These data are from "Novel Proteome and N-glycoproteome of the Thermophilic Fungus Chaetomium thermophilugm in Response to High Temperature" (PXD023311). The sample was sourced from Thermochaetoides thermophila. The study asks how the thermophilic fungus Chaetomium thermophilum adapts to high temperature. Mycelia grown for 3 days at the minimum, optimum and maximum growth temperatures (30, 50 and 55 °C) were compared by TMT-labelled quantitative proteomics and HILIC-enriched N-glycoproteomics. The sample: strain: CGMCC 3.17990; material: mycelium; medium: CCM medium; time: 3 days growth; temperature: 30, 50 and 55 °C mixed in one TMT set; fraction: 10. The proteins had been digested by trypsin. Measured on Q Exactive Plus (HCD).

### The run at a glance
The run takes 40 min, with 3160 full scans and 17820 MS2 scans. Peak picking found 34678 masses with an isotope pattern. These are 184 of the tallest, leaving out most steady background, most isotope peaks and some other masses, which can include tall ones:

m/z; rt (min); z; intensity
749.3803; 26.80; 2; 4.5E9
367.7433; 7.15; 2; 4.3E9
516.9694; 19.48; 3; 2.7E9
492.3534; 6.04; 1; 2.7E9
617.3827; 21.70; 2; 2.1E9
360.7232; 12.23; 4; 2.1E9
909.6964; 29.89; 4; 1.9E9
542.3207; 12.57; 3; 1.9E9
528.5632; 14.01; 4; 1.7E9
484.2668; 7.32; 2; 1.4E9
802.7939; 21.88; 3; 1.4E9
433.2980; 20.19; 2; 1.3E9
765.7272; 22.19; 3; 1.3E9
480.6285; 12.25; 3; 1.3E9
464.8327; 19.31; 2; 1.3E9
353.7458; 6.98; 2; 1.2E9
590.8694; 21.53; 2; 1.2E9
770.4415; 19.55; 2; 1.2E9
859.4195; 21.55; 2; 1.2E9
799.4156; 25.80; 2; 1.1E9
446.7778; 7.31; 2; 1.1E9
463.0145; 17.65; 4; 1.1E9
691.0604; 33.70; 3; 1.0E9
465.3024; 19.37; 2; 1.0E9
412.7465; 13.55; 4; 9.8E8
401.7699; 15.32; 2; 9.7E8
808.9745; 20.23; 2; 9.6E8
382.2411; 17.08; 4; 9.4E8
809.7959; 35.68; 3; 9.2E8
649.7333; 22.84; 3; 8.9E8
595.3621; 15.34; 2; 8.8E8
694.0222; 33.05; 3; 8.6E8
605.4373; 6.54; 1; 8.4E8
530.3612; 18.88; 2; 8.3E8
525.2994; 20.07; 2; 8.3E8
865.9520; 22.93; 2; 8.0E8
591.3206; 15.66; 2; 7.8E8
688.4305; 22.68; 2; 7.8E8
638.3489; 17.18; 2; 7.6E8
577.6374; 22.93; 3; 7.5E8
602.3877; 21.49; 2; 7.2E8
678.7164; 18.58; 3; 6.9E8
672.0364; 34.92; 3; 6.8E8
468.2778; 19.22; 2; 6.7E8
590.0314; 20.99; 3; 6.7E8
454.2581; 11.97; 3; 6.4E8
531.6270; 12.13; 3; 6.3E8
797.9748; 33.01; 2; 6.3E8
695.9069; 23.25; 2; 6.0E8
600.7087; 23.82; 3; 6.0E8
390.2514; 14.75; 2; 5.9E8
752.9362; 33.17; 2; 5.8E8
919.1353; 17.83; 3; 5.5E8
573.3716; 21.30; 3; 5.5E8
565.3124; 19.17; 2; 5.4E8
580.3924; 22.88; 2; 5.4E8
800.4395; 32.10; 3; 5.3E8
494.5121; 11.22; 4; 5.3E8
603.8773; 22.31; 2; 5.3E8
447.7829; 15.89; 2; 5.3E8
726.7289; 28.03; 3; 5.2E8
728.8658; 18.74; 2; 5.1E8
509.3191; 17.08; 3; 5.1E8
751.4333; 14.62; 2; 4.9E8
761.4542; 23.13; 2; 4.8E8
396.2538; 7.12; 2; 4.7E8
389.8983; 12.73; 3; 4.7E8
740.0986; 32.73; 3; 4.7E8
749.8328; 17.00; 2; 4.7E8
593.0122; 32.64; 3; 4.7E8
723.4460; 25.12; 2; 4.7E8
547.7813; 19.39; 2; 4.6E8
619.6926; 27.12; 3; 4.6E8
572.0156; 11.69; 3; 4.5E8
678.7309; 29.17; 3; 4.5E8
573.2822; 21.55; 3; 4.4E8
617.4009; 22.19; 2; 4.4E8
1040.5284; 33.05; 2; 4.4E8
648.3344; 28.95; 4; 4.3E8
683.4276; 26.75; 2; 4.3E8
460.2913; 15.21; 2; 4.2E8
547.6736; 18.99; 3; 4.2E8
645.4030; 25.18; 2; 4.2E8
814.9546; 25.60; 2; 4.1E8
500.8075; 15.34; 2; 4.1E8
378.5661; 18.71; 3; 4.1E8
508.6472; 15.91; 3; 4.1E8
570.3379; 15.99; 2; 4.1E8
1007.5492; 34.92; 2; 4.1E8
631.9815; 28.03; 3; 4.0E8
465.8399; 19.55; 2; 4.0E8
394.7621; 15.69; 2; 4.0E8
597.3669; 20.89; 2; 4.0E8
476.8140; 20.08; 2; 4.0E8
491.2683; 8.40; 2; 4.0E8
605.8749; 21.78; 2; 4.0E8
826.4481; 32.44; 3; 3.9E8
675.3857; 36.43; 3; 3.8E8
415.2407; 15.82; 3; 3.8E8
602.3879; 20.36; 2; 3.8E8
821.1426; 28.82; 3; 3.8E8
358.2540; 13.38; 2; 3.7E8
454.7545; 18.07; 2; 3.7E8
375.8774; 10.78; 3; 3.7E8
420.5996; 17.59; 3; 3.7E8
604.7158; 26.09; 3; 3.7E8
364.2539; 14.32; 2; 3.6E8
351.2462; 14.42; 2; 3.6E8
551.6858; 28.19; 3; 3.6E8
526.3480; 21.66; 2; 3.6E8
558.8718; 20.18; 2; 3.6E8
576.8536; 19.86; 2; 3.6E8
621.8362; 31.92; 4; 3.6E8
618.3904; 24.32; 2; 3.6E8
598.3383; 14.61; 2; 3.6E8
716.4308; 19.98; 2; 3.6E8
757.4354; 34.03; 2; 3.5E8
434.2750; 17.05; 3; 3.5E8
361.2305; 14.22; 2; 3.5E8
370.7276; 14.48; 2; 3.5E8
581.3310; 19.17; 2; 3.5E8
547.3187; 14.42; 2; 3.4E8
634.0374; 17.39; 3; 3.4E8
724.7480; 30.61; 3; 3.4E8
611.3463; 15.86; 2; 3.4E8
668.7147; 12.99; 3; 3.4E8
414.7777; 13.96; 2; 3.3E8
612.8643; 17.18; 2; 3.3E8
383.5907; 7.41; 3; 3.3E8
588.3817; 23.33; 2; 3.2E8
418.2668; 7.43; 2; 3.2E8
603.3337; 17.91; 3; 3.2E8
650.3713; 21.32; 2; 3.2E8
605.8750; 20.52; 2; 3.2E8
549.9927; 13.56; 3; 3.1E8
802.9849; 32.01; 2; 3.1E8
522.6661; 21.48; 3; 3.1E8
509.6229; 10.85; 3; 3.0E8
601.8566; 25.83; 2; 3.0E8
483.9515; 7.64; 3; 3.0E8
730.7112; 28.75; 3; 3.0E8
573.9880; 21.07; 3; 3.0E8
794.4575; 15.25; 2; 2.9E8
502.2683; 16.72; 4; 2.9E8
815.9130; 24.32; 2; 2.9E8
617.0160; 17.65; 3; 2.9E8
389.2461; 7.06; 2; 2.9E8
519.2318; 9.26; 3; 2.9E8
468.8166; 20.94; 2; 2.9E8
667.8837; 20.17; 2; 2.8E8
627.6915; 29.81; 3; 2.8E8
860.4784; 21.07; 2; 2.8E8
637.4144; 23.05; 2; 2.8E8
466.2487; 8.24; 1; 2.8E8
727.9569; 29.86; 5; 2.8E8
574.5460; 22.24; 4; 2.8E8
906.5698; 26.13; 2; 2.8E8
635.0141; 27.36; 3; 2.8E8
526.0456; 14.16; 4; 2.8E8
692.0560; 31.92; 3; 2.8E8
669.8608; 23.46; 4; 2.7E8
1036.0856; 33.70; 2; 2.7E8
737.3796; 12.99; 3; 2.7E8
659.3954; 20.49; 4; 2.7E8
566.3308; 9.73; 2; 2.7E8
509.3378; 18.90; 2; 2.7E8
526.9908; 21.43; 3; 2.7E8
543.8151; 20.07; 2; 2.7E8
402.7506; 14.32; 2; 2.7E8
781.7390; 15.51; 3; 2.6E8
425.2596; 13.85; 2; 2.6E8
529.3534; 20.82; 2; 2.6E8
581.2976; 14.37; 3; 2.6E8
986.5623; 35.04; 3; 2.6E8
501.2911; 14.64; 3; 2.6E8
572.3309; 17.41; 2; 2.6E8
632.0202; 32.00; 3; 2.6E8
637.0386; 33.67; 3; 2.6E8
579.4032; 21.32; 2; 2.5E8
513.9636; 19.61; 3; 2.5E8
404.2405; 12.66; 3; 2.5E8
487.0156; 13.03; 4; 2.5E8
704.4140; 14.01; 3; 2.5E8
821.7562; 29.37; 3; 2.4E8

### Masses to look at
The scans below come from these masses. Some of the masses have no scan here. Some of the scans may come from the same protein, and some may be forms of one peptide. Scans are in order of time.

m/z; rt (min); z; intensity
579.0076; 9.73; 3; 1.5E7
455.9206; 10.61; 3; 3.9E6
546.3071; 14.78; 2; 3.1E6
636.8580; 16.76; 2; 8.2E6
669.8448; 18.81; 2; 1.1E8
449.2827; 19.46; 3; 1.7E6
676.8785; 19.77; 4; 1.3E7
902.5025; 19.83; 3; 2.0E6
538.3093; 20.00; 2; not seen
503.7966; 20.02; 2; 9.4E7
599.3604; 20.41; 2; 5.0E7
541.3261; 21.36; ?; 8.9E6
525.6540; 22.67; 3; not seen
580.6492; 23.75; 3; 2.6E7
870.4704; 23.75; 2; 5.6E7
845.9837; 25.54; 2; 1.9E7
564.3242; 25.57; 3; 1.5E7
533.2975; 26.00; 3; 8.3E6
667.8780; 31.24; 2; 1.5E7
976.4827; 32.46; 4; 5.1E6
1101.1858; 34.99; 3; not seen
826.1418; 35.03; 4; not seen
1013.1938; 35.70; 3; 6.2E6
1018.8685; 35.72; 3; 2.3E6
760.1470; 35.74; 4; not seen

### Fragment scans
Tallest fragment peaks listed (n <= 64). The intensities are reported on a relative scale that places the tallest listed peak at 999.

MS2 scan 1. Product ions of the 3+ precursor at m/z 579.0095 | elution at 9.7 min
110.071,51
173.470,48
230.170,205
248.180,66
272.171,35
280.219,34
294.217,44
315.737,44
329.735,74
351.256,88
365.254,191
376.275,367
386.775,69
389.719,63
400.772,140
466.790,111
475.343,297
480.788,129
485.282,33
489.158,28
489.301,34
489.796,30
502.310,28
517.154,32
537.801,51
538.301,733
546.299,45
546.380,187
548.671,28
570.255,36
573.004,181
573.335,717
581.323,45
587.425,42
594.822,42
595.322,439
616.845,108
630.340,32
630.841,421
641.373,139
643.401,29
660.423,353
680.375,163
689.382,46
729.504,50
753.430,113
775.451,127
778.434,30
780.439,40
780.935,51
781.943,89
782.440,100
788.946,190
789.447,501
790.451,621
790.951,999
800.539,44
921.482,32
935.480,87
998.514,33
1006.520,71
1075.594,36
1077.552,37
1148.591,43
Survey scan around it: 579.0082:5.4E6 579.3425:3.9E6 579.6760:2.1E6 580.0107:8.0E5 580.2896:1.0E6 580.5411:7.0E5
Proposed sequence: (tmt)-K(tmt)AAAC(cam)DNAVK(tmt)
Estimated confidence: 0.99
From: Reductase-like protein (CTHT_0068090, G0SGZ3, Chaetomium thermophilum)
Fragment matches:
| m/z | ion |
|---|---|
| 538.301 | b6++ |
| 573.335 | p-NH3+++ |
| 595.322 | b7++ |
| 630.841 | b8++ |
| 376.275 | y1 |
| 660.423 | y4 |
| 475.343 | y2 |
| 230.170 | whole tag |
| 365.254 | b3++ |
| 546.380 | y3 |
| 573.004 | p-H2O+++ |
| 680.375 | b9++ |
| 400.772 | b4++ |
| 480.788 | b5++ |
| 775.451 | y5 |
| 935.480 | y6 |
| 329.735 | b2++ |
| 1006.520 | y7 |
| 729.504 | b3 |
| 800.539 | b4 |
| 294.217 | b1++ |
| 1148.591 | y9 |
| 587.425 | b1 |
| 1077.552 | y8 |
| 1075.594 | b6 |
| 643.401 | y4-NH3 |

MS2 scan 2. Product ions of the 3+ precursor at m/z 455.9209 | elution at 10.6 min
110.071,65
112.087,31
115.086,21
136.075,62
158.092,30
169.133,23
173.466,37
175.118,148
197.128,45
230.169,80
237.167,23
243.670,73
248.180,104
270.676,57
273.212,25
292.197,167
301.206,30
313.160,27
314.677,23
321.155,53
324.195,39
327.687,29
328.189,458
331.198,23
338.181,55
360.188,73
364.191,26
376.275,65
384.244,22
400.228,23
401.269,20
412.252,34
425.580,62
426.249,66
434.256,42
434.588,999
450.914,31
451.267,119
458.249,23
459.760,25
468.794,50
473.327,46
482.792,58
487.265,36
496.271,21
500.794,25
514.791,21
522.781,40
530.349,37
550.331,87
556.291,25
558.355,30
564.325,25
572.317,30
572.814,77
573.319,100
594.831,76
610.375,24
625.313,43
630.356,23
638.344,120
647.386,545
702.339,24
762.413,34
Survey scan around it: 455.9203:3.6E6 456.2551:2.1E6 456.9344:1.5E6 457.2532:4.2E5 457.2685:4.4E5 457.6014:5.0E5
Proposed sequence: (tmt)-AM(ox)RDPVIYR
Estimated confidence: 0.99
From: glutamate--tRNA ligase (CTHT_0024950, G0S5P0, Chaetomium thermophilum)
Fragment matches:
| m/z | ion |
|---|---|
| 434.588 | p-CH4SO+++ |
| 647.386 | y5 |
| 175.118 | y1 |
| 451.267 | y3 |
| 550.331 | y4 |
| 230.169 | whole tag |
| 360.188 | b4++ |
| 136.075 | imm Y |
| 338.181 | y2 |
| 321.155 | y2-NH3 |
| 324.195 | y5++ |
| 762.413 | y6 |
| 112.087 | imm R-NH3 |
| 301.206 | b1 |
| 158.092 | y1-NH3 |
| 273.212 | a1 |
| 459.760 | y7++ |
| 702.339 | b4-NH3 |
| 458.249 | b6++ |
| 630.356 | y5-NH3 |
| 384.244 | b2-CH4SO |
| 514.791 | b7++ |

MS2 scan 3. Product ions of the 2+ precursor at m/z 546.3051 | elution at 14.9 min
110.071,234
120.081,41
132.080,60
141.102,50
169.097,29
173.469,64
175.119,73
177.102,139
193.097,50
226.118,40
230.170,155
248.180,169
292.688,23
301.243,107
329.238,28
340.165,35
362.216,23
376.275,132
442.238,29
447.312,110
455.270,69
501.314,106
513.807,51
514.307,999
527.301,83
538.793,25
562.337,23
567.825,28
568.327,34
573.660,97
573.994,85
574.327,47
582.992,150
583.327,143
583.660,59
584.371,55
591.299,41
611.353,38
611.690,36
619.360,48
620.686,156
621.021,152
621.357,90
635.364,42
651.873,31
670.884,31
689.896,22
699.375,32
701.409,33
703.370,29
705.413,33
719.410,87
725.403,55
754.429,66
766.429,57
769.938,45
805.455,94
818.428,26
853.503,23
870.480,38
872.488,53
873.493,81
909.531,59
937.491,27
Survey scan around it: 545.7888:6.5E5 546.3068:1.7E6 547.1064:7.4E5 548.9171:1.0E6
Proposed sequence: (tmt)-VM(ox)DLNVR
Estimated confidence: 0.90
From: Reductase-like protein (CTHT_0068090, G0SGZ3, Chaetomium thermophilum)
Fragment matches:
| m/z | ion |
|---|---|
| 514.307 | p-CH4SO++ |
| 230.170 | whole tag |
| 301.243 | a1 |
| 501.314 | y4 |
| 527.301 | b3-CH4SO |
| 175.119 | y1 |
| 754.429 | b5-CH4SO |
| 591.299 | b3 |
| 699.375 | y6-CH4SO |
| 329.238 | b1 |
| 818.428 | b5 |

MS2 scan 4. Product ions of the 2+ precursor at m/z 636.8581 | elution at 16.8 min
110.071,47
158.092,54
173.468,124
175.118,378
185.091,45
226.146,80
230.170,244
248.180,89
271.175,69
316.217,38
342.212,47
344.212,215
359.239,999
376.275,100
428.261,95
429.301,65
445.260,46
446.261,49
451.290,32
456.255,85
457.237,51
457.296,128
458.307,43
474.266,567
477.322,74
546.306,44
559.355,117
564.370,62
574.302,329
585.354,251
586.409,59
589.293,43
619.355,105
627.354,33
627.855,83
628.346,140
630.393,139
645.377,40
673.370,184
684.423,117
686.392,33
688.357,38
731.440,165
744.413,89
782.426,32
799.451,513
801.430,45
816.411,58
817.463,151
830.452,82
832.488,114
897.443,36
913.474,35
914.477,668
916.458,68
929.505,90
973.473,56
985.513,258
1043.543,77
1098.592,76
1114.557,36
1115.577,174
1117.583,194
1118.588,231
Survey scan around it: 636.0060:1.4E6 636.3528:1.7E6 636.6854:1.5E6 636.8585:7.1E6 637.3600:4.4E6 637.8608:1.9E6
Proposed sequence: (tmt)-NLQVDN(deam)AIR
Estimated confidence: 0.99
From: Serine/threonine-protein phosphatase (CTHT_0067500, G0SGT5, Chaetomium thermophilum)
Fragment matches:
| m/z | ion |
|---|---|
| 359.239 | y3 |
| 914.477 | b6 |
| 474.266 | y4 |
| 799.451 | b5 |
| 175.118 | y1 |
| 985.513 | b7 |
| 585.354 | b3 |
| 230.170 | whole tag |
| 344.212 | b1 |
| 628.346 | p-NH3++ |
| 457.296 | b2 |
| 684.423 | b4 |
| 929.505 | y8 |
| 456.255 | y4-H2O |
| 627.855 | p-H2O++ |
| 1098.592 | b8 |
| 271.175 | y2-NH3 |
| 429.301 | a2 |
| 158.092 | y1-NH3 |
| 457.237 | y4-NH3 |
| 342.212 | y3-NH3 |
| 589.293 | y5 |
| 316.217 | a1 |
| 688.357 | y6 |
| 897.443 | b6-NH3 |
| 782.426 | b5-NH3 |

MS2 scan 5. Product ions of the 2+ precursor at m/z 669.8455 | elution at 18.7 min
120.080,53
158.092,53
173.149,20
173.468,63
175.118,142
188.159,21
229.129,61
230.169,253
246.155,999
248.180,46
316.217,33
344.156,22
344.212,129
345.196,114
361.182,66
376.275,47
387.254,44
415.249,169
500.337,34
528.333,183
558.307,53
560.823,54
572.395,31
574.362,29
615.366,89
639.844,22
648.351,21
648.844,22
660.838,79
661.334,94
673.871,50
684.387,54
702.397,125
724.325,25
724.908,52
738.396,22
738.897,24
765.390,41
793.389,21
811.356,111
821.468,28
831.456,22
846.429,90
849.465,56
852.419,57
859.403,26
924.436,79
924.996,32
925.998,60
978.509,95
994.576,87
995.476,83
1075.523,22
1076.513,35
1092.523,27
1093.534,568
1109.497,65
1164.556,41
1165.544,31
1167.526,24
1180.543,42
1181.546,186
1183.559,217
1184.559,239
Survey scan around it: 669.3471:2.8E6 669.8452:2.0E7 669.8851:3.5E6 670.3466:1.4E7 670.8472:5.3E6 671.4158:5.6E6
Proposed sequence: (tmt)-NAISSFEDAR
Estimated confidence: 0.99
From: Serine/threonine-protein phosphatase (CTHT_0067500, G0SGT5, Chaetomium thermophilum)
Fragment matches:
| m/z | ion |
|---|---|
| 246.155 | y2 |
| 1093.534 | b8 |
| 230.169 | whole tag |
| 528.333 | b3 |
| 415.249 | b2 |
| 175.118 | y1 |
| 344.212 | b1 |
| 702.397 | b5 |
| 811.356 | y7 |
| 978.509 | b7 |
| 661.334 | p-NH3++ |
| 615.366 | b4 |
| 995.476 | y9 |
| 924.436 | y8 |
| 660.838 | p-H2O++ |
| 361.182 | y3 |
| 229.129 | y2-NH3 |
| 849.465 | b6 |
| 684.387 | b5-H2O |
| 120.080 | imm F |
| 158.092 | y1-NH3 |
| 387.254 | a2 |
| 1076.513 | b8-NH3 |
| 500.337 | a3 |
| 316.217 | a1 |
| 821.468 | a6 |
| 724.325 | y6 |
| 1075.523 | b8-H2O |
| 831.456 | b6-H2O |
| 344.156 | y3-NH3 |

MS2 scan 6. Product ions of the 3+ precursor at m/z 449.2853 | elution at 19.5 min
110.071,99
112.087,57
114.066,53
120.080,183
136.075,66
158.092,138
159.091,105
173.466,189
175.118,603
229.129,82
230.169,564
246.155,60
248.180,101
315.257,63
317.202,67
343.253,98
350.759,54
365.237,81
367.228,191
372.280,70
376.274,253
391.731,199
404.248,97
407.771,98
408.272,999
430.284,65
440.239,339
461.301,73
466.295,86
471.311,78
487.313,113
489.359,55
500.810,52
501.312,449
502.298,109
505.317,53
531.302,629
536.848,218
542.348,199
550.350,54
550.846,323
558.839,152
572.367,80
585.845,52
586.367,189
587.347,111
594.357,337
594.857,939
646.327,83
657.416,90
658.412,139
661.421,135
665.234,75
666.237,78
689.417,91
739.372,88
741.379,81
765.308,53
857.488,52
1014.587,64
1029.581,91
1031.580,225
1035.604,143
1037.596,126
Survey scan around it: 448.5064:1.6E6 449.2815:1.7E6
Proposed sequence: (tmt)-LK(tmt)DWVAR
Estimated confidence: 0.80
From: Cryptic loci regulator 2 N-terminal domain-containing protein (CTHT_0034380, G0S668, Chaetomium thermophilum), if the peptide is right
Fragment matches:
| m/z | ion |
|---|---|
| 408.272 | b3++ |
| 531.302 | y4 |
| 175.118 | y1 |
| 230.169 | whole tag |
| 501.312 | b4++ |
| 550.846 | b5++ |
| 586.367 | b6++ |
| 158.092 | y1-NH3 |
| 502.298 | y6++ |
| 159.091 | imm W |
| 343.253 | b1 |
| 646.327 | y5 |
| 229.129 | y2-NH3 |
| 315.257 | a1 |
| 246.155 | y2 |
| 112.087 | imm R-NH3 |
| 350.759 | b2++ |

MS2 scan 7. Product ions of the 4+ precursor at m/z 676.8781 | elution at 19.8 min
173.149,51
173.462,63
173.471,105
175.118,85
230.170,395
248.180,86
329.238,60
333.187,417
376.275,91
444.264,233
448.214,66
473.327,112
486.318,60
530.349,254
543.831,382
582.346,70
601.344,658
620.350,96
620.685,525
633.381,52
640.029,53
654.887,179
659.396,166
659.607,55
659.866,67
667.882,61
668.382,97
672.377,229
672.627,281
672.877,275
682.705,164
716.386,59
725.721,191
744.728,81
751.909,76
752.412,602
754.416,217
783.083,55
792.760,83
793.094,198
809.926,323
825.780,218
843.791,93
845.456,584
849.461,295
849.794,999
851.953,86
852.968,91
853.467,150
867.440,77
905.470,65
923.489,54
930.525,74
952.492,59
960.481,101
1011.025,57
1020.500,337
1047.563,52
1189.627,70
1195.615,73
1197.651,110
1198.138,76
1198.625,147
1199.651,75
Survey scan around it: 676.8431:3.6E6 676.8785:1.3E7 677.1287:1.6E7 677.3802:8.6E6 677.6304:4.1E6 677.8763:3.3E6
Proposed sequence: (tmt)-VDK(tmt)GLDDWK(tmt)DGEEGPK(tmt)
Estimated confidence: 0.99
From: glutamate--tRNA ligase (CTHT_0024950, G0S5P0, Chaetomium thermophilum)
Fragment matches:
| m/z | ion |
|---|---|
| 601.344 | b7++ |
| 752.412 | y9++ |
| 845.456 | y6 |
| 620.685 | b10+++ |
| 230.170 | whole tag |
| 543.831 | b6++ |
| 809.926 | y10++ |
| 672.627 | p-NH3++++ |
| 672.877 | p-NH3++++ M+1 |
| 530.349 | y3 |
| 444.264 | b2 |
| 672.377 | p-H2O++++ |
| 754.416 | y14+++ |
| 793.094 | y15+++ M+1 |
| 725.721 | b13+++ |
| 659.396 | y4 |
| 682.705 | b12+++ |
| 473.327 | y2 |
| 960.481 | y7 |
| 376.275 | y1 |
| 792.760 | y15+++ |
| 744.728 | b14+++ |
| 867.440 | y11++ |
| 930.525 | b10++ |
| 582.346 | b9+++ |
| 329.238 | b1 |
| 486.318 | b5++ |
| 952.492 | y13++ |
| 716.386 | internal WK(tmt)DG |

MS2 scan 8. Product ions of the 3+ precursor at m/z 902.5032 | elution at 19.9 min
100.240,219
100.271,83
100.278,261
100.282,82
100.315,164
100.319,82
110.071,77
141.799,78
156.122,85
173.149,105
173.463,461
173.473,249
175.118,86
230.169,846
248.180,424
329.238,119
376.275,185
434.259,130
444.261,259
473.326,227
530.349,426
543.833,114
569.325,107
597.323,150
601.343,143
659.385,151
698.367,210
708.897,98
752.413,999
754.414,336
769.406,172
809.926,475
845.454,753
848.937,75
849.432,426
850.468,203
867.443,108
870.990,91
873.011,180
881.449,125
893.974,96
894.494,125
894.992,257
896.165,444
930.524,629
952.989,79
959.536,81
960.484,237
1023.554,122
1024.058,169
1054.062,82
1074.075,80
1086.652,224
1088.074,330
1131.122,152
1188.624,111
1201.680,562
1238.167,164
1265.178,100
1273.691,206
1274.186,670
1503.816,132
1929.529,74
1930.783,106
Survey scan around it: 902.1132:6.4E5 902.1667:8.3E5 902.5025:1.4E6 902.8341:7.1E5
Proposed sequence: (tmt)-VDK(tmt)GLDDWK(tmt)DGEEGPK(tmt) picked at isotope +1
Estimated confidence: 0.99
From: glutamate--tRNA ligase (CTHT_0024950, G0S5P0, Chaetomium thermophilum)
Fragment matches:
| m/z | ion |
|---|---|
| 752.413 | y9++ |
| 230.169 | whole tag |
| 845.454 | y6 |
| 930.524 | b10++ |
| 1201.680 | b7 |
| 809.926 | y10++ |
| 896.165 | p-H2O+++ |
| 530.349 | y3 |
| 754.414 | y14+++ |
| 1088.074 | b13++ |
| 444.261 | b2 |
| 960.484 | y7 |
| 473.326 | y2 |
| 1086.652 | b6 |
| 376.275 | y1 |
| 873.011 | b9++ |
| 1024.058 | b12++ M+1 |
| 1131.122 | y14++ |
| 659.385 | y4 |
| 601.343 | b7++ |
| 1503.816 | y9 |
| 1023.554 | b12++ |
| 329.238 | b1 |
| 543.833 | b6++ |
| 1188.624 | y15++ |
| 867.443 | y11++ |

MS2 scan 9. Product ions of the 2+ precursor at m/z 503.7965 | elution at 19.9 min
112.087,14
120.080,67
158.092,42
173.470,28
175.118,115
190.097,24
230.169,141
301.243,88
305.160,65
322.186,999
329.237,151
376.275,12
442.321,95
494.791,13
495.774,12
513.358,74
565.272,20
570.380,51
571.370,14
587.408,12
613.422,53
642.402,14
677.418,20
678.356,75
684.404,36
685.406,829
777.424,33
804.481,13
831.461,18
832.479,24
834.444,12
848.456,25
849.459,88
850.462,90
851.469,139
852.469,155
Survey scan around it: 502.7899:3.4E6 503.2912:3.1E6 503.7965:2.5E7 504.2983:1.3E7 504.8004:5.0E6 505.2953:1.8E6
Proposed sequence: (tmt)-VLAGDFR
Estimated confidence: 0.99
From: glutamate--tRNA ligase (CTHT_0024950, G0S5P0, Chaetomium thermophilum)
Fragment matches:
| m/z | ion |
|---|---|
| 322.186 | y2 |
| 685.406 | b5 |
| 329.237 | b1 |
| 230.169 | whole tag |
| 175.118 | y1 |
| 442.321 | b2 |
| 301.243 | a1 |
| 678.356 | y6 |
| 513.358 | b3 |
| 120.080 | imm F |
| 305.160 | y2-NH3 |
| 570.380 | b4 |
| 158.092 | y1-NH3 |
| 832.479 | b6 |
| 565.272 | y5 |
| 112.087 | imm R-NH3 |
| 804.481 | a6 |
| 494.791 | p-H2O++ |

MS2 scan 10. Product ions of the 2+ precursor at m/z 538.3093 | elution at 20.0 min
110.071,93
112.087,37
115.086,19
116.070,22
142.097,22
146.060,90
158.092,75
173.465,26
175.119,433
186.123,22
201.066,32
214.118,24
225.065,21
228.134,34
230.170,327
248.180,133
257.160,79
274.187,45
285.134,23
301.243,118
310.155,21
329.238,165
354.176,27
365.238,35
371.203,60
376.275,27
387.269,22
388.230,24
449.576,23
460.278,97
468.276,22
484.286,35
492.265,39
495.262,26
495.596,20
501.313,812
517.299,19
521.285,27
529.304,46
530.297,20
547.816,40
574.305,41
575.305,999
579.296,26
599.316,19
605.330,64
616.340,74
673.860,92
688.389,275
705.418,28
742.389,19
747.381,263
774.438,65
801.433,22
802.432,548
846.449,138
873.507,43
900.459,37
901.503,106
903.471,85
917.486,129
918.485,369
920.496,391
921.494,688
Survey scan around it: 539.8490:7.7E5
Against scan 3, this peptide measures about 15.99 Da lighter. Recurring here: scan 3's b1, y1 and y4. Shifted by that mass: that scan's b3 to 575.305, b5 to 802.432.
Proposed sequence: (tmt)-VMDLNVR
Estimated confidence: 0.99
From: Reductase-like protein (CTHT_0068090, G0SGZ3, Chaetomium thermophilum)
Fragment matches:
| m/z | ion |
|---|---|
| 575.305 | b3 |
| 501.313 | y4 |
| 802.432 | b5 |
| 175.119 | y1 |
| 230.170 | whole tag |
| 688.389 | b4 |
| 747.381 | y6 |
| 329.238 | b1 |
| 301.243 | a1 |
| 901.503 | b6 |
| 460.278 | b2 |
| 257.160 | y2-NH3 |
| 158.092 | y1-NH3 |
| 616.340 | y5 |
| 774.438 | a5 |
| 371.203 | y3-NH3 |
| 529.304 | p-H2O++ |
| 274.187 | y2 |
| 873.507 | a6 |
| 112.087 | imm R-NH3 |
| 484.286 | y4-NH3 |
| 228.134 | internal LN |
| 388.230 | y3 |
| 214.118 | internal NV |
| 186.123 | internal NV-CO |
| 599.316 | y5-NH3 |

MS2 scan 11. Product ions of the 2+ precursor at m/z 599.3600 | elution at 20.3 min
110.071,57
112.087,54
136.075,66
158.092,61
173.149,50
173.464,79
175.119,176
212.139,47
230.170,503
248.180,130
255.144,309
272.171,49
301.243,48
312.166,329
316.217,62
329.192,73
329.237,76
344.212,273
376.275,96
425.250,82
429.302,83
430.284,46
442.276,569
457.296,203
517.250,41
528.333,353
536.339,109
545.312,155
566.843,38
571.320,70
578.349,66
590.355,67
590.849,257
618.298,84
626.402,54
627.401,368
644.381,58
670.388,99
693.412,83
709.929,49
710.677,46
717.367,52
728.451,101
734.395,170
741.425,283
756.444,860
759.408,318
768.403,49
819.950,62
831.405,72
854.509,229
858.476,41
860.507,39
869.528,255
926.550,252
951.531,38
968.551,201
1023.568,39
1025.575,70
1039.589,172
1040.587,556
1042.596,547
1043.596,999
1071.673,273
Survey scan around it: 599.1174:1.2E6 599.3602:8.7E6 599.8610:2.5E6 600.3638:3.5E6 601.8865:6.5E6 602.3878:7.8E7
Proposed sequence: (tmt)-NLAVELGPR
Estimated confidence: 0.99
From: Reductase-like protein (CTHT_0068090, G0SGZ3, Chaetomium thermophilum)
Fragment matches:
| m/z | ion |
|---|---|
| 756.444 | b5 |
| 442.276 | y4 |
| 230.170 | whole tag |
| 627.401 | b4 |
| 528.333 | b3 |
| 312.166 | y3-NH3 |
| 255.144 | y2-NH3 |
| 741.425 | y7 |
| 344.212 | b1 |
| 590.849 | p-NH3++ |
| 869.528 | b6 |
| 926.550 | b7 |
| 854.509 | y8 |
| 457.296 | b2 |
| 175.119 | y1 |
| 728.451 | a5 |
| 670.388 | y6 |
| 429.302 | a2 |
| 425.250 | y4-NH3 |
| 329.192 | y3 |
| 571.320 | y5 |
| 590.355 | p-H2O++ |
| 316.217 | a1 |
| 158.092 | y1-NH3 |
| 112.087 | imm R-NH3 |
| 272.171 | y2 |

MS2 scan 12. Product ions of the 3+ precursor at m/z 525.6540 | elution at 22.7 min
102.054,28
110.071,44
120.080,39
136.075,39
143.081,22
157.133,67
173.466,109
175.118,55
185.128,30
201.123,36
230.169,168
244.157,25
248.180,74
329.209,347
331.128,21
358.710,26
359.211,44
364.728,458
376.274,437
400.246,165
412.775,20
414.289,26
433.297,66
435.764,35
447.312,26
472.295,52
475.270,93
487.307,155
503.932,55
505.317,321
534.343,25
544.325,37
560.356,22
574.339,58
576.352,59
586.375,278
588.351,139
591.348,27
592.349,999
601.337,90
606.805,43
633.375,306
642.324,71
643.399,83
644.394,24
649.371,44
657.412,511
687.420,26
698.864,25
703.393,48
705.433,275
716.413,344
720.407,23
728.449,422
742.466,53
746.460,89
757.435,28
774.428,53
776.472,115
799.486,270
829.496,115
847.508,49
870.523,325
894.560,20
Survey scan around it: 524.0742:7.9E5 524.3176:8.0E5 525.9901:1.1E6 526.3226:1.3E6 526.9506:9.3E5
Proposed sequence: (tmt)-SVAVAAAAISEK(tmt)
Estimated confidence: 0.99
From: Ubiquinol-cytochrome c chaperone domain-containing protein (CTHT_0025120, G0S5Q7, Chaetomium thermophilum)
Fragment matches:
| m/z | ion |
|---|---|
| 592.349 | y3 |
| 657.412 | b5 |
| 376.274 | y1 |
| 728.449 | b6 |
| 870.523 | b8 |
| 505.317 | y2 |
| 586.375 | b4 |
| 705.433 | y4 |
| 799.486 | b7 |
| 230.169 | whole tag |
| 487.307 | b3 |
| 776.472 | y5 |
| 829.496 | y6-H2O |
| 157.133 | internal AI-CO |
| 574.339 | y3-H2O |
| 847.508 | y6 |
| 201.123 | internal IS |
| 185.128 | internal AI |
| 102.054 | imm E |
| 687.420 | y4-H2O |
| 244.157 | y2-H2O++ |
| 143.081 | internal AA |

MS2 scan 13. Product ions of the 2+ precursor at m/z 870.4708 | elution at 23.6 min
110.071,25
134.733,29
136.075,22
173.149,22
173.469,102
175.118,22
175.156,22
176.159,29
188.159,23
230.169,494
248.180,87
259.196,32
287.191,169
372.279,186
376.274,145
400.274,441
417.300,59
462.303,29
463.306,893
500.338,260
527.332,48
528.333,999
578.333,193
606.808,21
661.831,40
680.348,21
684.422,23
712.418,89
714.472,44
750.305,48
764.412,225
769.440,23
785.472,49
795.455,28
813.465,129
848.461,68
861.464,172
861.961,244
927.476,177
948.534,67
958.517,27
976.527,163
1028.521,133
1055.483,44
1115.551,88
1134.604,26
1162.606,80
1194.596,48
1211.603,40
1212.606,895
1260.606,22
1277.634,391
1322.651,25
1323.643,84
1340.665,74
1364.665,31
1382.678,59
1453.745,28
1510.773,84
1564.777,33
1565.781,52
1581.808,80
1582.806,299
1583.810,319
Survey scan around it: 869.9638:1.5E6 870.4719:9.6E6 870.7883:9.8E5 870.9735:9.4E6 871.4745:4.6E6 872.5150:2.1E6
Proposed sequence: (tmt)-GLQPSTYWDSK(tmt)
Estimated confidence: 0.99
From: Cytochrome c oxidase assembly factor 3 (CTHT_0073260, G0SHT1, Chaetomium thermophilum)
Fragment matches:
| m/z | ion |
|---|---|
| 528.333 | b3 |
| 1212.606 | y8 |
| 463.306 | y2 |
| 230.169 | whole tag |
| 400.274 | b2 |
| 1277.634 | b9 |
| 500.338 | a3 |
| 861.961 | p-NH3++ |
| 764.412 | y4 |
| 578.333 | y3 |
| 372.279 | a2 |
| 927.476 | y5 |
| 861.464 | p-H2O++ |
| 287.191 | b1 |
| 976.527 | b7 |
| 376.274 | y1 |
| 1028.521 | y6 |
| 813.465 | b6 |
| 712.418 | b5 |
| 1115.551 | y7 |
| 1323.643 | y9-NH3 |
| 1162.606 | b8 |
| 1340.665 | y9 |
| 948.534 | a7 |
| 785.472 | a6 |
| 1194.596 | y8-H2O |
| 750.305 | internal PSTYWD |
| 661.831 | y9-H2O++ |
| 259.196 | a1 |
| 1364.665 | b10 |
| 1453.745 | y10 |
| 795.455 | b6-H2O |
| 958.517 | b7-H2O |
| 1134.604 | a8 |
| 1322.651 | y9-H2O |
| 684.422 | a5 |
| 136.075 | imm Y |
| 1260.606 | b9-NH3 |
| 606.808 | y8++ |

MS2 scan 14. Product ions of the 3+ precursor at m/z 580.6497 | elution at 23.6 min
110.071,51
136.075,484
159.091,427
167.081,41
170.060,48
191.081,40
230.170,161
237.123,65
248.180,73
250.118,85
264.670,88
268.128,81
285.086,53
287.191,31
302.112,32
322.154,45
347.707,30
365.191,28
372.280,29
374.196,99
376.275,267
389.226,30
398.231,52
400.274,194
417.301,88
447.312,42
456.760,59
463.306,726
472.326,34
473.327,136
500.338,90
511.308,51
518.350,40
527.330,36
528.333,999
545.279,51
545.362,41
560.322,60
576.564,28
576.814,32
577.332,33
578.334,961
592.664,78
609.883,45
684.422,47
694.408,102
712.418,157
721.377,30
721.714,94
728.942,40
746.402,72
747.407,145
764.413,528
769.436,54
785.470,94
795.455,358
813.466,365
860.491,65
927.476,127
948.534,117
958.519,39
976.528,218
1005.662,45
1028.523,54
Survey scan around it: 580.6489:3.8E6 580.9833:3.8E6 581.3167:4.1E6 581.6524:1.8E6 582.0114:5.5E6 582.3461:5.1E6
The same neutral mass as scan 13, in a different charge state and at about the same time. The peaks in common include that scan's b6, b7, y1, y2, y3, y4, y5 and y6.
Proposed sequence: (tmt)-GLQPSTYWDSK(tmt)
Estimated confidence: 0.99
From: Cytochrome c oxidase assembly factor 3 (CTHT_0073260, G0SHT1, Chaetomium thermophilum)
Fragment matches:
| m/z | ion |
|---|---|
| 528.333 | b3 |
| 578.334 | y3 |
| 463.306 | y2 |
| 764.413 | y4 |
| 136.075 | imm Y |
| 159.091 | imm W |
| 813.466 | b6 |
| 795.455 | b6-H2O |
| 376.275 | y1 |
| 976.528 | b7 |
| 400.274 | b2 |
| 230.170 | whole tag |
| 712.418 | b5 |
| 927.476 | y5 |
| 948.534 | a7 |
| 694.408 | b5-H2O |
| 374.196 | y4-NH3++ |
| 785.470 | a6 |
| 500.338 | a3 |
| 746.402 | y4-H2O |
| 560.322 | y3-H2O |
| 1028.523 | y6 |
| 511.308 | b3-NH3 |
| 684.422 | a5 |
| 958.519 | b7-H2O |
| 302.112 | internal WD |
| 287.191 | b1 |
| 372.280 | a2 |

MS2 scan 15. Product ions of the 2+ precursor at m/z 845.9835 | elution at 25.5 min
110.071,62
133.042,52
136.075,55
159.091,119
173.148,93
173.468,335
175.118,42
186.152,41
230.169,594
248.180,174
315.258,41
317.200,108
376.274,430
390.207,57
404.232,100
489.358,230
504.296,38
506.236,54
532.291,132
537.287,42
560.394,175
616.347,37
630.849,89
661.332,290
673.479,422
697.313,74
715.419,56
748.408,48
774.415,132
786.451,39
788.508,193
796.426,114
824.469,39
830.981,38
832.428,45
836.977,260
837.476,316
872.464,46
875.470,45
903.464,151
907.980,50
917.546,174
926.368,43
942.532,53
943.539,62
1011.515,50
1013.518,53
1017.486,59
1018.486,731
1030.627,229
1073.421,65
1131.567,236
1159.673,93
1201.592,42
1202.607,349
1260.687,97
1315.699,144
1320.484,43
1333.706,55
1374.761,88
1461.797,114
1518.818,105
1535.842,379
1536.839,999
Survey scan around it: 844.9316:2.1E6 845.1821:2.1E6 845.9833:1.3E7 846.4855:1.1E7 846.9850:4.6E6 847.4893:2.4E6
Proposed sequence: (tmt)-SSQELEDLALK(tmt)
Estimated confidence: 0.99
From: Tyrosinase copper-binding domain-containing protein (CTHT_0047000, G0S9S6, Chaetomium thermophilum)
Fragment matches:
| m/z | ion |
|---|---|
| 1018.486 | b7 |
| 230.169 | whole tag |
| 376.274 | y1 |
| 673.479 | y4 |
| 1202.607 | b9 |
| 837.476 | p-NH3++ |
| 661.332 | b4 |
| 836.977 | p-H2O++ |
| 1131.567 | b8 |
| 489.358 | y2 |
| 1030.627 | y7 |
| 788.508 | y5 |
| 560.394 | y3 |
| 917.546 | y6 |
| 903.464 | b6 |
| 1315.699 | b10 |
| 532.291 | b3 |
| 774.415 | b5 |
| 317.200 | b1 |
| 404.232 | b2 |
| 1159.673 | y8 |
| 1374.761 | y10 |
| 504.296 | a3 |

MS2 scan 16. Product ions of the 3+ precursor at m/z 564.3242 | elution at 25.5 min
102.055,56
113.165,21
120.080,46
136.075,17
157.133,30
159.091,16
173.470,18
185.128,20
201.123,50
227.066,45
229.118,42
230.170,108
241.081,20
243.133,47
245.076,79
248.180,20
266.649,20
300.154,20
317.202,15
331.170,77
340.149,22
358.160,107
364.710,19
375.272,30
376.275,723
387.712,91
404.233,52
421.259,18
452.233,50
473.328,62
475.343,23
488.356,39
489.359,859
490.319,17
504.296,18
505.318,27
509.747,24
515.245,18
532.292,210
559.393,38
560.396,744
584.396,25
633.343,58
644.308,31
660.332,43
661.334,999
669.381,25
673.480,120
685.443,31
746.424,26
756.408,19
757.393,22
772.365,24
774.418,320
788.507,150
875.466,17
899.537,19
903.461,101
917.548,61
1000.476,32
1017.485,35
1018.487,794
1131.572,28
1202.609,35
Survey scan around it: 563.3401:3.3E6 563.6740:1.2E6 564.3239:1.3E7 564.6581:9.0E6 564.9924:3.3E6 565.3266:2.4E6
Same neutral mass as scan 15, in a different charge state and at about the same time. Shared peaks include that scan's b8, b9, y1, y2, y3, y4, y5 and y6.
Proposed sequence: (tmt)-SSQELEDLALK(tmt)
Estimated confidence: 0.99
From: Tyrosinase copper-binding domain-containing protein (CTHT_0047000, G0S9S6, Chaetomium thermophilum)
Fragment matches:
| m/z | ion |
|---|---|
| 661.334 | b4 |
| 489.359 | y2 |
| 1018.487 | b7 |
| 560.396 | y3 |
| 376.275 | y1 |
| 774.418 | b5 |
| 532.292 | b3 |
| 788.507 | y5 |
| 673.480 | y4 |
| 230.170 | whole tag |
| 358.160 | internal LED |
| 903.461 | b6 |
| 245.076 | internal ED |
| 917.548 | y6 |
| 633.343 | a4 |
| 102.055 | imm E |
| 404.233 | b2 |
| 201.123 | internal DL-CO |
| 243.133 | internal EL |
| 227.066 | internal ED-H2O |
| 229.118 | internal DL |
| 1202.609 | b9 |
| 1000.476 | b7-H2O |
| 644.308 | b4-NH3 |
| 157.133 | internal LA-CO |
| 1131.572 | b8 |
| 746.424 | a5 |
| 340.149 | internal LED-H2O |
| 757.393 | b5-NH3 |
| 185.128 | internal LA |
| 300.154 | internal DLA |
| 756.408 | b5-H2O |
| 899.537 | y6-H2O |
| 504.296 | a3 |
| 875.466 | a6 |
| 317.202 | b1 |

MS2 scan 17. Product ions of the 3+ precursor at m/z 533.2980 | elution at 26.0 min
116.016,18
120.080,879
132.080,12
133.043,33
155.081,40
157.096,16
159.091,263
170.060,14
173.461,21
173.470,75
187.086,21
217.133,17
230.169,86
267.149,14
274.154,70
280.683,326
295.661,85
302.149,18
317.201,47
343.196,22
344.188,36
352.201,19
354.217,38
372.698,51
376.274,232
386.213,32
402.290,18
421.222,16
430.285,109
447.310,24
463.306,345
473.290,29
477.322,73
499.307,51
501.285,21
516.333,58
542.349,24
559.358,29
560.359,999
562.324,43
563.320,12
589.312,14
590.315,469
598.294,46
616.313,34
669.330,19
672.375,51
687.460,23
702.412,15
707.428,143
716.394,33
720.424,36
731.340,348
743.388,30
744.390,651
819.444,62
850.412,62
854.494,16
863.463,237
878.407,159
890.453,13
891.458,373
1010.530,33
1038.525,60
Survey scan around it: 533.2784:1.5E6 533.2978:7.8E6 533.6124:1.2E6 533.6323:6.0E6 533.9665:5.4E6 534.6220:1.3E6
Proposed sequence: (tmt)-SIC(cam)PGFFPSK(tmt)
Estimated confidence: 0.99
From: Reductase-like protein (CTHT_0068090, G0SGZ3, Chaetomium thermophilum)
Fragment matches:
| m/z | ion |
|---|---|
| 560.359 | y3 |
| 120.080 | imm F |
| 744.390 | b5 |
| 590.315 | b3 |
| 891.458 | b6 |
| 463.306 | y2 |
| 280.683 | y3++ |
| 863.463 | a6 |
| 376.274 | y1 |
| 707.428 | y4 |
| 430.285 | b2 |
| 230.169 | whole tag |
| 1038.525 | b7 |
| 317.201 | b1 |
| 562.324 | a3 |
| 155.081 | internal PG |
| 354.217 | y4++ |
| 133.043 | imm C(cam) |
| 1010.530 | a7 |
| 716.394 | a5 |
| 542.349 | y3-H2O |
| 402.290 | a2 |
| 302.149 | internal PGF |
| 854.494 | y5 |

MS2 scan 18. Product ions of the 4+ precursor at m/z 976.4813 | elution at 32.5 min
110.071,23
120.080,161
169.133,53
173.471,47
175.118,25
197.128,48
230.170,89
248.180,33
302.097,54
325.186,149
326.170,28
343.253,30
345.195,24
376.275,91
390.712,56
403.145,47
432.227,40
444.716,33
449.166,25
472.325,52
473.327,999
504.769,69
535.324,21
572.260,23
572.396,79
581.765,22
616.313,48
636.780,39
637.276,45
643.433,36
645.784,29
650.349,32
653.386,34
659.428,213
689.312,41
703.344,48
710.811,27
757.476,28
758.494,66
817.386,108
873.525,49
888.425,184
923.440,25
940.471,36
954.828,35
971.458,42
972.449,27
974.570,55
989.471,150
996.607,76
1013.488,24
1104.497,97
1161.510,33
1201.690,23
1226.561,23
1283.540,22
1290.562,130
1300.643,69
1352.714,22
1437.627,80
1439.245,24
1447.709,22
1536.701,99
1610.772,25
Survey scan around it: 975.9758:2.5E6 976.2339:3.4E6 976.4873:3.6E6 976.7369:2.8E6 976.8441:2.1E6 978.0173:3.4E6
Proposed sequence: (tmt)-DSPSSNATN(deam)GEFVPVQPLDTFDSGSFTDVSVPK(tmt) picked at isotope +2
Estimated confidence: 0.90
From: Uncharacterized protein (CTHT_0060120, G0SEY3, Chaetomium thermophilum)
Fragment matches:
| m/z | ion |
|---|---|
| 473.327 | y2 |
| 659.428 | y4 |
| 888.425 | b7 |
| 120.080 | imm F |
| 989.471 | b8 |
| 325.186 | internal PVQ |
| 1290.562 | b11 |
| 817.386 | b6 |
| 1536.701 | b13 |
| 1104.497 | b9 |
| 376.275 | y1 |
| 230.170 | whole tag |
| 1437.627 | b12 |
| 572.396 | y3 |
| 758.494 | y5 |
| 974.570 | y7 |
| 302.097 | internal N(deam)GE |
| 169.133 | internal VP-CO |
| 873.525 | y6 |
| 197.128 | internal VP |
| 616.313 | b4 |
| 703.344 | b5 |
| 403.145 | internal TN(deam)GE |
| 971.458 | b8-H2O |
| 689.312 | internal PLDTFD |
| 432.227 | b2 |
| 1161.510 | b10 |
| 650.349 | internal PVQPLD |
| 326.170 | internal PLD |
| 972.449 | b8-NH3 |
| 449.166 | internal N(deam)GEF |
| 345.195 | b1 |
| 1447.709 | y25-H2O++ |
| 1352.714 | y11 |
| 535.324 | internal PVQPL |

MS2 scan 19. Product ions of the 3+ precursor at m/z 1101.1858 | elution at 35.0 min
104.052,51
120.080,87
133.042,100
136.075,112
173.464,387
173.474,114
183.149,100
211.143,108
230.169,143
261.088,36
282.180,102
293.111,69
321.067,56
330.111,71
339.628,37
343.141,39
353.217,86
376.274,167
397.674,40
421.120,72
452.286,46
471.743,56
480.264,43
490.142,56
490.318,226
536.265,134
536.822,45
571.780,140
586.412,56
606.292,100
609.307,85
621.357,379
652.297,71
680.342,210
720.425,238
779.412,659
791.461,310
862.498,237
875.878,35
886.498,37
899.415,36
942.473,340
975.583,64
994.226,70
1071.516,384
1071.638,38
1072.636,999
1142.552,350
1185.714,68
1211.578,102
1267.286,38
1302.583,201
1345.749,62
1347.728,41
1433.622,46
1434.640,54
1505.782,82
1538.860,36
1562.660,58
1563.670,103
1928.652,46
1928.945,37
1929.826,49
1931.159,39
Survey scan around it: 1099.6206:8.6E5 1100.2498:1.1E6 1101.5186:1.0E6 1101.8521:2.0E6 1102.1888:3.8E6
Proposed sequence: (tmt)-YSEAVYEAC(cam)MESFC(cam)C(cam)LPLAAVMNK(tmt)
Estimated confidence: 0.99
From: Serine/threonine-protein phosphatase (CTHT_0067500, G0SGT5, Chaetomium thermophilum)
Fragment matches:
| m/z | ion |
|---|---|
| 1072.636 | y8 |
| 779.412 | b5 |
| 1071.516 | b7 |
| 621.357 | y3 |
| 1142.552 | b8 |
| 942.473 | b6 |
| 791.461 | y5 |
| 720.425 | y4 |
| 862.498 | y6 |
| 490.318 | y2 |
| 680.342 | b4 |
| 1302.583 | b9 |
| 376.274 | y1 |
| 230.169 | whole tag |
| 136.075 | imm Y |
| 211.143 | internal LP |
| 1563.670 | b11 M+1 |
| 282.180 | internal PLA |
| 133.042 | imm C(cam) |
| 183.149 | internal LP-CO |
| 120.080 | imm F |
| 353.217 | internal PLAA |
| 609.307 | b3 |
| 1505.782 | y11 |
| 421.120 | internal C(cam)ME |
| 293.111 | internal YE |
| 1185.714 | y9 |
| 975.583 | y7 |
| 1345.749 | y10 |
| 1562.660 | b11 |
| 321.067 | internal C(cam)C(cam) |
| 104.052 | imm M |
| 452.286 | internal PLAAV |
| 1433.622 | b10 |
| 536.822 | y8++ |
| 480.264 | b2 |
| 261.088 | internal ME |

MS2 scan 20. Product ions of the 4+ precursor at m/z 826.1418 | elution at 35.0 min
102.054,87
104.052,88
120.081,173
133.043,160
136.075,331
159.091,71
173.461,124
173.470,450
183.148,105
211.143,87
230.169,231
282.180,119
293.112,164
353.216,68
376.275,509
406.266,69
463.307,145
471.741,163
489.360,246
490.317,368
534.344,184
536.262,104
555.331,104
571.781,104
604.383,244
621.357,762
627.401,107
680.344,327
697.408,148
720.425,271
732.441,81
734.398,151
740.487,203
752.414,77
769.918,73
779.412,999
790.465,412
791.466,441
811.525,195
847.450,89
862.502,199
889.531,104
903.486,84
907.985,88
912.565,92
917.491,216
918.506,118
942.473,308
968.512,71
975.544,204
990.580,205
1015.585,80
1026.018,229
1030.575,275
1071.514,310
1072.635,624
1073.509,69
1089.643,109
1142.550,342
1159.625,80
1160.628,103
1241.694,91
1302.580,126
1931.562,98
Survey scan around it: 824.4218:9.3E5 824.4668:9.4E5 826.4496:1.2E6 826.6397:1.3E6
The same neutral mass as scan 19, in a different charge state and at about the same time. Recurring here: scan 19's b9, y1, y2, y3, y4, y5, y6 and y8.
Proposed sequence: (tmt)-YSEAVYEAC(cam)MESFC(cam)C(cam)LPLAAVMNK(tmt)
Estimated confidence: 0.99
From: Serine/threonine-protein phosphatase (CTHT_0067500, G0SGT5, Chaetomium thermophilum)
Fragment matches:
| m/z | ion |
|---|---|
| 779.412 | b5 |
| 621.357 | y3 |
| 1072.635 | y8 |
| 376.275 | y1 |
| 791.466 | y5 |
| 490.317 | y2 |
| 1142.550 | b8 |
| 136.075 | imm Y |
| 680.344 | b4 |
| 1071.514 | b7 |
| 942.473 | b6 |
| 720.425 | y4 |
| 230.169 | whole tag |
| 862.502 | y6 |
| 120.081 | imm F |
| 293.112 | internal YE |
| 133.043 | imm C(cam) |
| 1302.580 | b9 |
| 282.180 | internal PLA |
| 183.148 | internal LP-CO |
| 104.052 | imm M |
| 211.143 | internal LP |
| 102.054 | imm E |
| 353.216 | internal PLAA |

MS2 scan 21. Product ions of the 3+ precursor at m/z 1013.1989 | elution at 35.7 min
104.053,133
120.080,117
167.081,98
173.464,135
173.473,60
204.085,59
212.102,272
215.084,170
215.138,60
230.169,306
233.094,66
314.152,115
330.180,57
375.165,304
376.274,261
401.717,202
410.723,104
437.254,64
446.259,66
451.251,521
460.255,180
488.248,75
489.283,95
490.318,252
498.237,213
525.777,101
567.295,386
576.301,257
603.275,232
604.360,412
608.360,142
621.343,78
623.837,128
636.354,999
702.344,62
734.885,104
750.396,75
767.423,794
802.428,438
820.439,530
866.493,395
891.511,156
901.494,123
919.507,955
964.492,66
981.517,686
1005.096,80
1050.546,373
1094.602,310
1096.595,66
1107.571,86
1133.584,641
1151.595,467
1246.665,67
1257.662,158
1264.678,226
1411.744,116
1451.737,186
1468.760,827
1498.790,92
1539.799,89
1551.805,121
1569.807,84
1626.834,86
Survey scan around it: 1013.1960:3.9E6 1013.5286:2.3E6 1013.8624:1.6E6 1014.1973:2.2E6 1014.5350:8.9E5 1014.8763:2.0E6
Proposed sequence: (tmt)-TTGFPSVMTIFSAPNYLDVYNNK(tmt)
Estimated confidence: 0.99
From: Serine/threonine-protein phosphatase (CTHT_0067500, G0SGT5, Chaetomium thermophilum)
Fragment matches:
| m/z | ion |
|---|---|
| 636.354 | b4 |
| 919.507 | b7 |
| 1468.760 | y10 |
| 767.423 | y4 |
| 981.517 | y6 |
| 1133.584 | b9-H2O |
| 820.439 | b6 |
| 1151.595 | b9 |
| 802.428 | b6-H2O |
| 604.360 | y3 |
| 866.493 | y5 |
| 1050.546 | b8 |
| 1094.602 | y7 |
| 230.169 | whole tag |
| 375.165 | internal PNY |
| 212.102 | internal PN |
| 376.274 | y1 |
| 490.318 | y2 |
| 603.275 | internal PNYLD |
| 1264.678 | b10 |
| 1451.737 | y10-NH3 |
| 215.084 | internal MT-H2O |
| 1257.662 | y8 |
| 891.511 | a7 |
| 608.360 | a4 |
| 104.053 | imm M |
| 901.494 | b7-H2O |
| 1551.805 | b13-H2O |
| 120.080 | imm F |
| 1411.744 | b11 |
| 734.885 | y10++ |
| 489.283 | b3 |
| 1498.790 | b12 |
| 1539.799 | y11 |
| 1626.834 | y12 |
| 1569.807 | b13 |
| 750.396 | y4-NH3 |
| 488.248 | internal PNYL |
| 1246.665 | b10-H2O |
| 964.492 | y6-NH3 |
| 233.094 | internal MT |
| 702.344 | internal PNYLDV |
| 215.138 | internal TI |

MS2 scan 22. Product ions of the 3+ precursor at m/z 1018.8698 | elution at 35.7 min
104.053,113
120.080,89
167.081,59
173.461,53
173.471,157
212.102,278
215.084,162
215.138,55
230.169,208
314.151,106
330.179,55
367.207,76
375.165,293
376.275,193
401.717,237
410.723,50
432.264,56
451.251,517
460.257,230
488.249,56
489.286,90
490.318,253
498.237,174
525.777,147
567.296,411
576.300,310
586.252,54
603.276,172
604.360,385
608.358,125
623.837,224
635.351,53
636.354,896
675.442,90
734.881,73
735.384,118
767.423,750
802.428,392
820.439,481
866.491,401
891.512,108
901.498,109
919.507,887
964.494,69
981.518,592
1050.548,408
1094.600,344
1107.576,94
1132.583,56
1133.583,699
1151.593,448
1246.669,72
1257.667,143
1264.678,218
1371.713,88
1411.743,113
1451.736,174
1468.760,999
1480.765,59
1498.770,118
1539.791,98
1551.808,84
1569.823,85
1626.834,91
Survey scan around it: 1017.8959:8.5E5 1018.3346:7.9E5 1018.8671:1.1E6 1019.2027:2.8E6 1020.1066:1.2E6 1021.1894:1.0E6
Proposed sequence: (tmt)-TTGFPSVMTIFSAP(ox)NYLDVYNNK(tmt) picked at isotope +1
Estimated confidence: 0.90
From: Serine/threonine-protein phosphatase (CTHT_0067500, G0SGT5, Chaetomium thermophilum)
Fragment matches:
| m/z | ion |
|---|---|
| 636.354 | b4 |
| 919.507 | b7 |
| 767.423 | y4 |
| 1133.583 | b9-H2O |
| 981.518 | y6 |
| 820.439 | b6 |
| 1151.593 | b9 |
| 1050.548 | b8 |
| 866.491 | y5 |
| 802.428 | b6-H2O |
| 604.360 | y3 |
| 1094.600 | y7 |
| 490.318 | y2 |
| 1264.678 | b10 |
| 230.169 | whole tag |
| 376.275 | y1 |
| 1257.667 | y8 |
| 608.358 | a4 |
| 1498.770 | b12 |
| 1411.743 | b11 |
| 104.053 | imm M |
| 901.498 | b7-H2O |
| 891.512 | a7 |
| 489.286 | b3 |
| 120.080 | imm F |
| 1371.713 | y9 |
| 1569.823 | b13 |
| 1551.808 | b13-H2O |
| 1246.669 | b10-H2O |
| 964.494 | y6-NH3 |
| 1480.765 | b12-H2O |
| 432.264 | b2 |
| 215.138 | internal TI |

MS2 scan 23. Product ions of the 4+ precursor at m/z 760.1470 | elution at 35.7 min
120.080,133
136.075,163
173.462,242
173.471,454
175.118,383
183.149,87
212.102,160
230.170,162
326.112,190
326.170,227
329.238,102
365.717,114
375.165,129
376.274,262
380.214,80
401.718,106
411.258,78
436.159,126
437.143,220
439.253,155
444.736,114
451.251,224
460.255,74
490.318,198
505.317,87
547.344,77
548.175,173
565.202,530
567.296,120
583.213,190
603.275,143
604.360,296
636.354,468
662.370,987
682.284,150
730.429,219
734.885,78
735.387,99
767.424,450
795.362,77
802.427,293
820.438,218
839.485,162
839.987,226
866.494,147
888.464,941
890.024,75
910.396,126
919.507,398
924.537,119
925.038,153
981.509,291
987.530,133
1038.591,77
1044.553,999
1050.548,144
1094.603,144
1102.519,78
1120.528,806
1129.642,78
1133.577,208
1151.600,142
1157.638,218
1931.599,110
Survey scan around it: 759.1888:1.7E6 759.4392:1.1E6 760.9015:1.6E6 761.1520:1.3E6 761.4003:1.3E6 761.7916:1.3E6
The same neutral mass as scan 21, at another charge and at about the same time. The peaks in common include that scan's y1, y2, y3, y4, y5, y6, y7 and y10++.
Proposed sequence: (tmt)-TTGFPSVMTIFSAPNYLDVYNNK(tmt)
Estimated confidence: 0.99
From: Serine/threonine-protein phosphatase (CTHT_0067500, G0SGT5, Chaetomium thermophilum)
Fragment matches:
| m/z | ion |
|---|---|
| 636.354 | b4 |
| 767.424 | y4 |
| 919.507 | b7 |
| 604.360 | y3 |
| 802.427 | b6-H2O |
| 981.509 | y6 |
| 376.274 | y1 |
| 820.438 | b6 |
| 1133.577 | b9-H2O |
| 490.318 | y2 |
| 136.075 | imm Y |
| 230.170 | whole tag |
| 866.494 | y5 |
| 1050.548 | b8 |
| 1094.603 | y7 |
| 603.275 | internal PNYLD |
| 1151.600 | b9 |
| 120.080 | imm F |
| 375.165 | internal PNY |
| 735.387 | y10++ M+1 |
| 734.885 | y10++ |

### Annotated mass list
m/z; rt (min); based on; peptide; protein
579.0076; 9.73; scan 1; (tmt)-K(tmt)AAAC(cam)DNAVK(tmt); Reductase-like protein (G0SGZ3)
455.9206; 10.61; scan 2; (tmt)-AM(ox)RDPVIYR; glutamate--tRNA ligase (G0S5P0)
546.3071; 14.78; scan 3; (tmt)-VM(ox)DLNVR; Reductase-like protein (G0SGZ3)
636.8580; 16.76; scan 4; (tmt)-NLQVDN(deam)AIR; Serine/threonine-protein phosphatase (G0SGT5)
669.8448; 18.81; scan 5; (tmt)-NAISSFEDAR; Serine/threonine-protein phosphatase (G0SGT5)
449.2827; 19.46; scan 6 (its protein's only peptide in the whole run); (tmt)-LK(tmt)DWVAR (uncertain); Cryptic loci regulator 2 N-terminal domain-containing protein (G0S668), if the peptide is right (rests on one peptide)
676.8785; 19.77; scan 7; (tmt)-VDK(tmt)GLDDWK(tmt)DGEEGPK(tmt); glutamate--tRNA ligase (G0S5P0)
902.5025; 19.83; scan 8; (tmt)-VDK(tmt)GLDDWK(tmt)DGEEGPK(tmt) picked at isotope +1; glutamate--tRNA ligase (G0S5P0)
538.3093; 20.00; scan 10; (tmt)-VMDLNVR; Reductase-like protein (G0SGZ3)
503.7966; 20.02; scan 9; (tmt)-VLAGDFR; glutamate--tRNA ligase (G0S5P0)
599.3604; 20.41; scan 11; (tmt)-NLAVELGPR; Reductase-like protein (G0SGZ3)
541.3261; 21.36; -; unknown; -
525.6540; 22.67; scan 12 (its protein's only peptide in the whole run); (tmt)-SVAVAAAAISEK(tmt); Ubiquinol-cytochrome c chaperone domain-containing protein (G0S5Q7) (rests on one peptide)
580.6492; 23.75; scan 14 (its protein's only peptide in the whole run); (tmt)-GLQPSTYWDSK(tmt); Cytochrome c oxidase assembly factor 3 (G0SHT1) (rests on one peptide)
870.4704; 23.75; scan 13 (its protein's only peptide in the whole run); (tmt)-GLQPSTYWDSK(tmt); Cytochrome c oxidase assembly factor 3 (G0SHT1) (rests on one peptide)
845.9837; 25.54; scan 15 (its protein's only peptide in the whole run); (tmt)-SSQELEDLALK(tmt); Tyrosinase copper-binding domain-containing protein (G0S9S6) (rests on one peptide)
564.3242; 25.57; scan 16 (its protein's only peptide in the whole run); (tmt)-SSQELEDLALK(tmt); Tyrosinase copper-binding domain-containing protein (G0S9S6) (rests on one peptide)
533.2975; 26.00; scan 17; (tmt)-SIC(cam)PGFFPSK(tmt); Reductase-like protein (G0SGZ3)
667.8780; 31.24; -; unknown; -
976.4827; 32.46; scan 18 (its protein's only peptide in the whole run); (tmt)-DSPSSNATN(deam)GEFVPVQPLDTFDSGSFTDVSVPK(tmt) picked at isotope +2; Uncharacterized protein (G0SEY3) (rests on one peptide)
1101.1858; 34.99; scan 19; (tmt)-YSEAVYEAC(cam)MESFC(cam)C(cam)LPLAAVMNK(tmt); Serine/threonine-protein phosphatase (G0SGT5)
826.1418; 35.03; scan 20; (tmt)-YSEAVYEAC(cam)MESFC(cam)C(cam)LPLAAVMNK(tmt); Serine/threonine-protein phosphatase (G0SGT5)
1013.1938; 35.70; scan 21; (tmt)-TTGFPSVMTIFSAPNYLDVYNNK(tmt); Serine/threonine-protein phosphatase (G0SGT5)
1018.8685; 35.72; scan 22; (tmt)-TTGFPSVMTIFSAP(ox)NYLDVYNNK(tmt) picked at isotope +1; Serine/threonine-protein phosphatase (G0SGT5)
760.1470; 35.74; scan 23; (tmt)-TTGFPSVMTIFSAPNYLDVYNNK(tmt); Serine/threonine-protein phosphatase (G0SGT5)

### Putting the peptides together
- Scans 1, 3, 10, 11 and 17: 4 peptides of Reductase-like protein (CTHT_0068090, G0SGZ3, Chaetomium thermophilum). These scans cover residues 51-60, 127-133, 193-201 and 207-216 of its 282 residues.
- Scans 2, 7, 8 and 9: 3 peptides of glutamate--tRNA ligase (CTHT_0024950, G0S5P0, Chaetomium thermophilum). These scans cover residues 12-18, 274-282 and 605-620 of its 637 residues.
- Scans 4, 5, 19, 20, 21, 22 and 23: 4 peptides of Serine/threonine-protein phosphatase (CTHT_0067500, G0SGT5, Chaetomium thermophilum). These scans cover residues 17-25, 211-234, 337-359 and 503-512 of its 562 residues.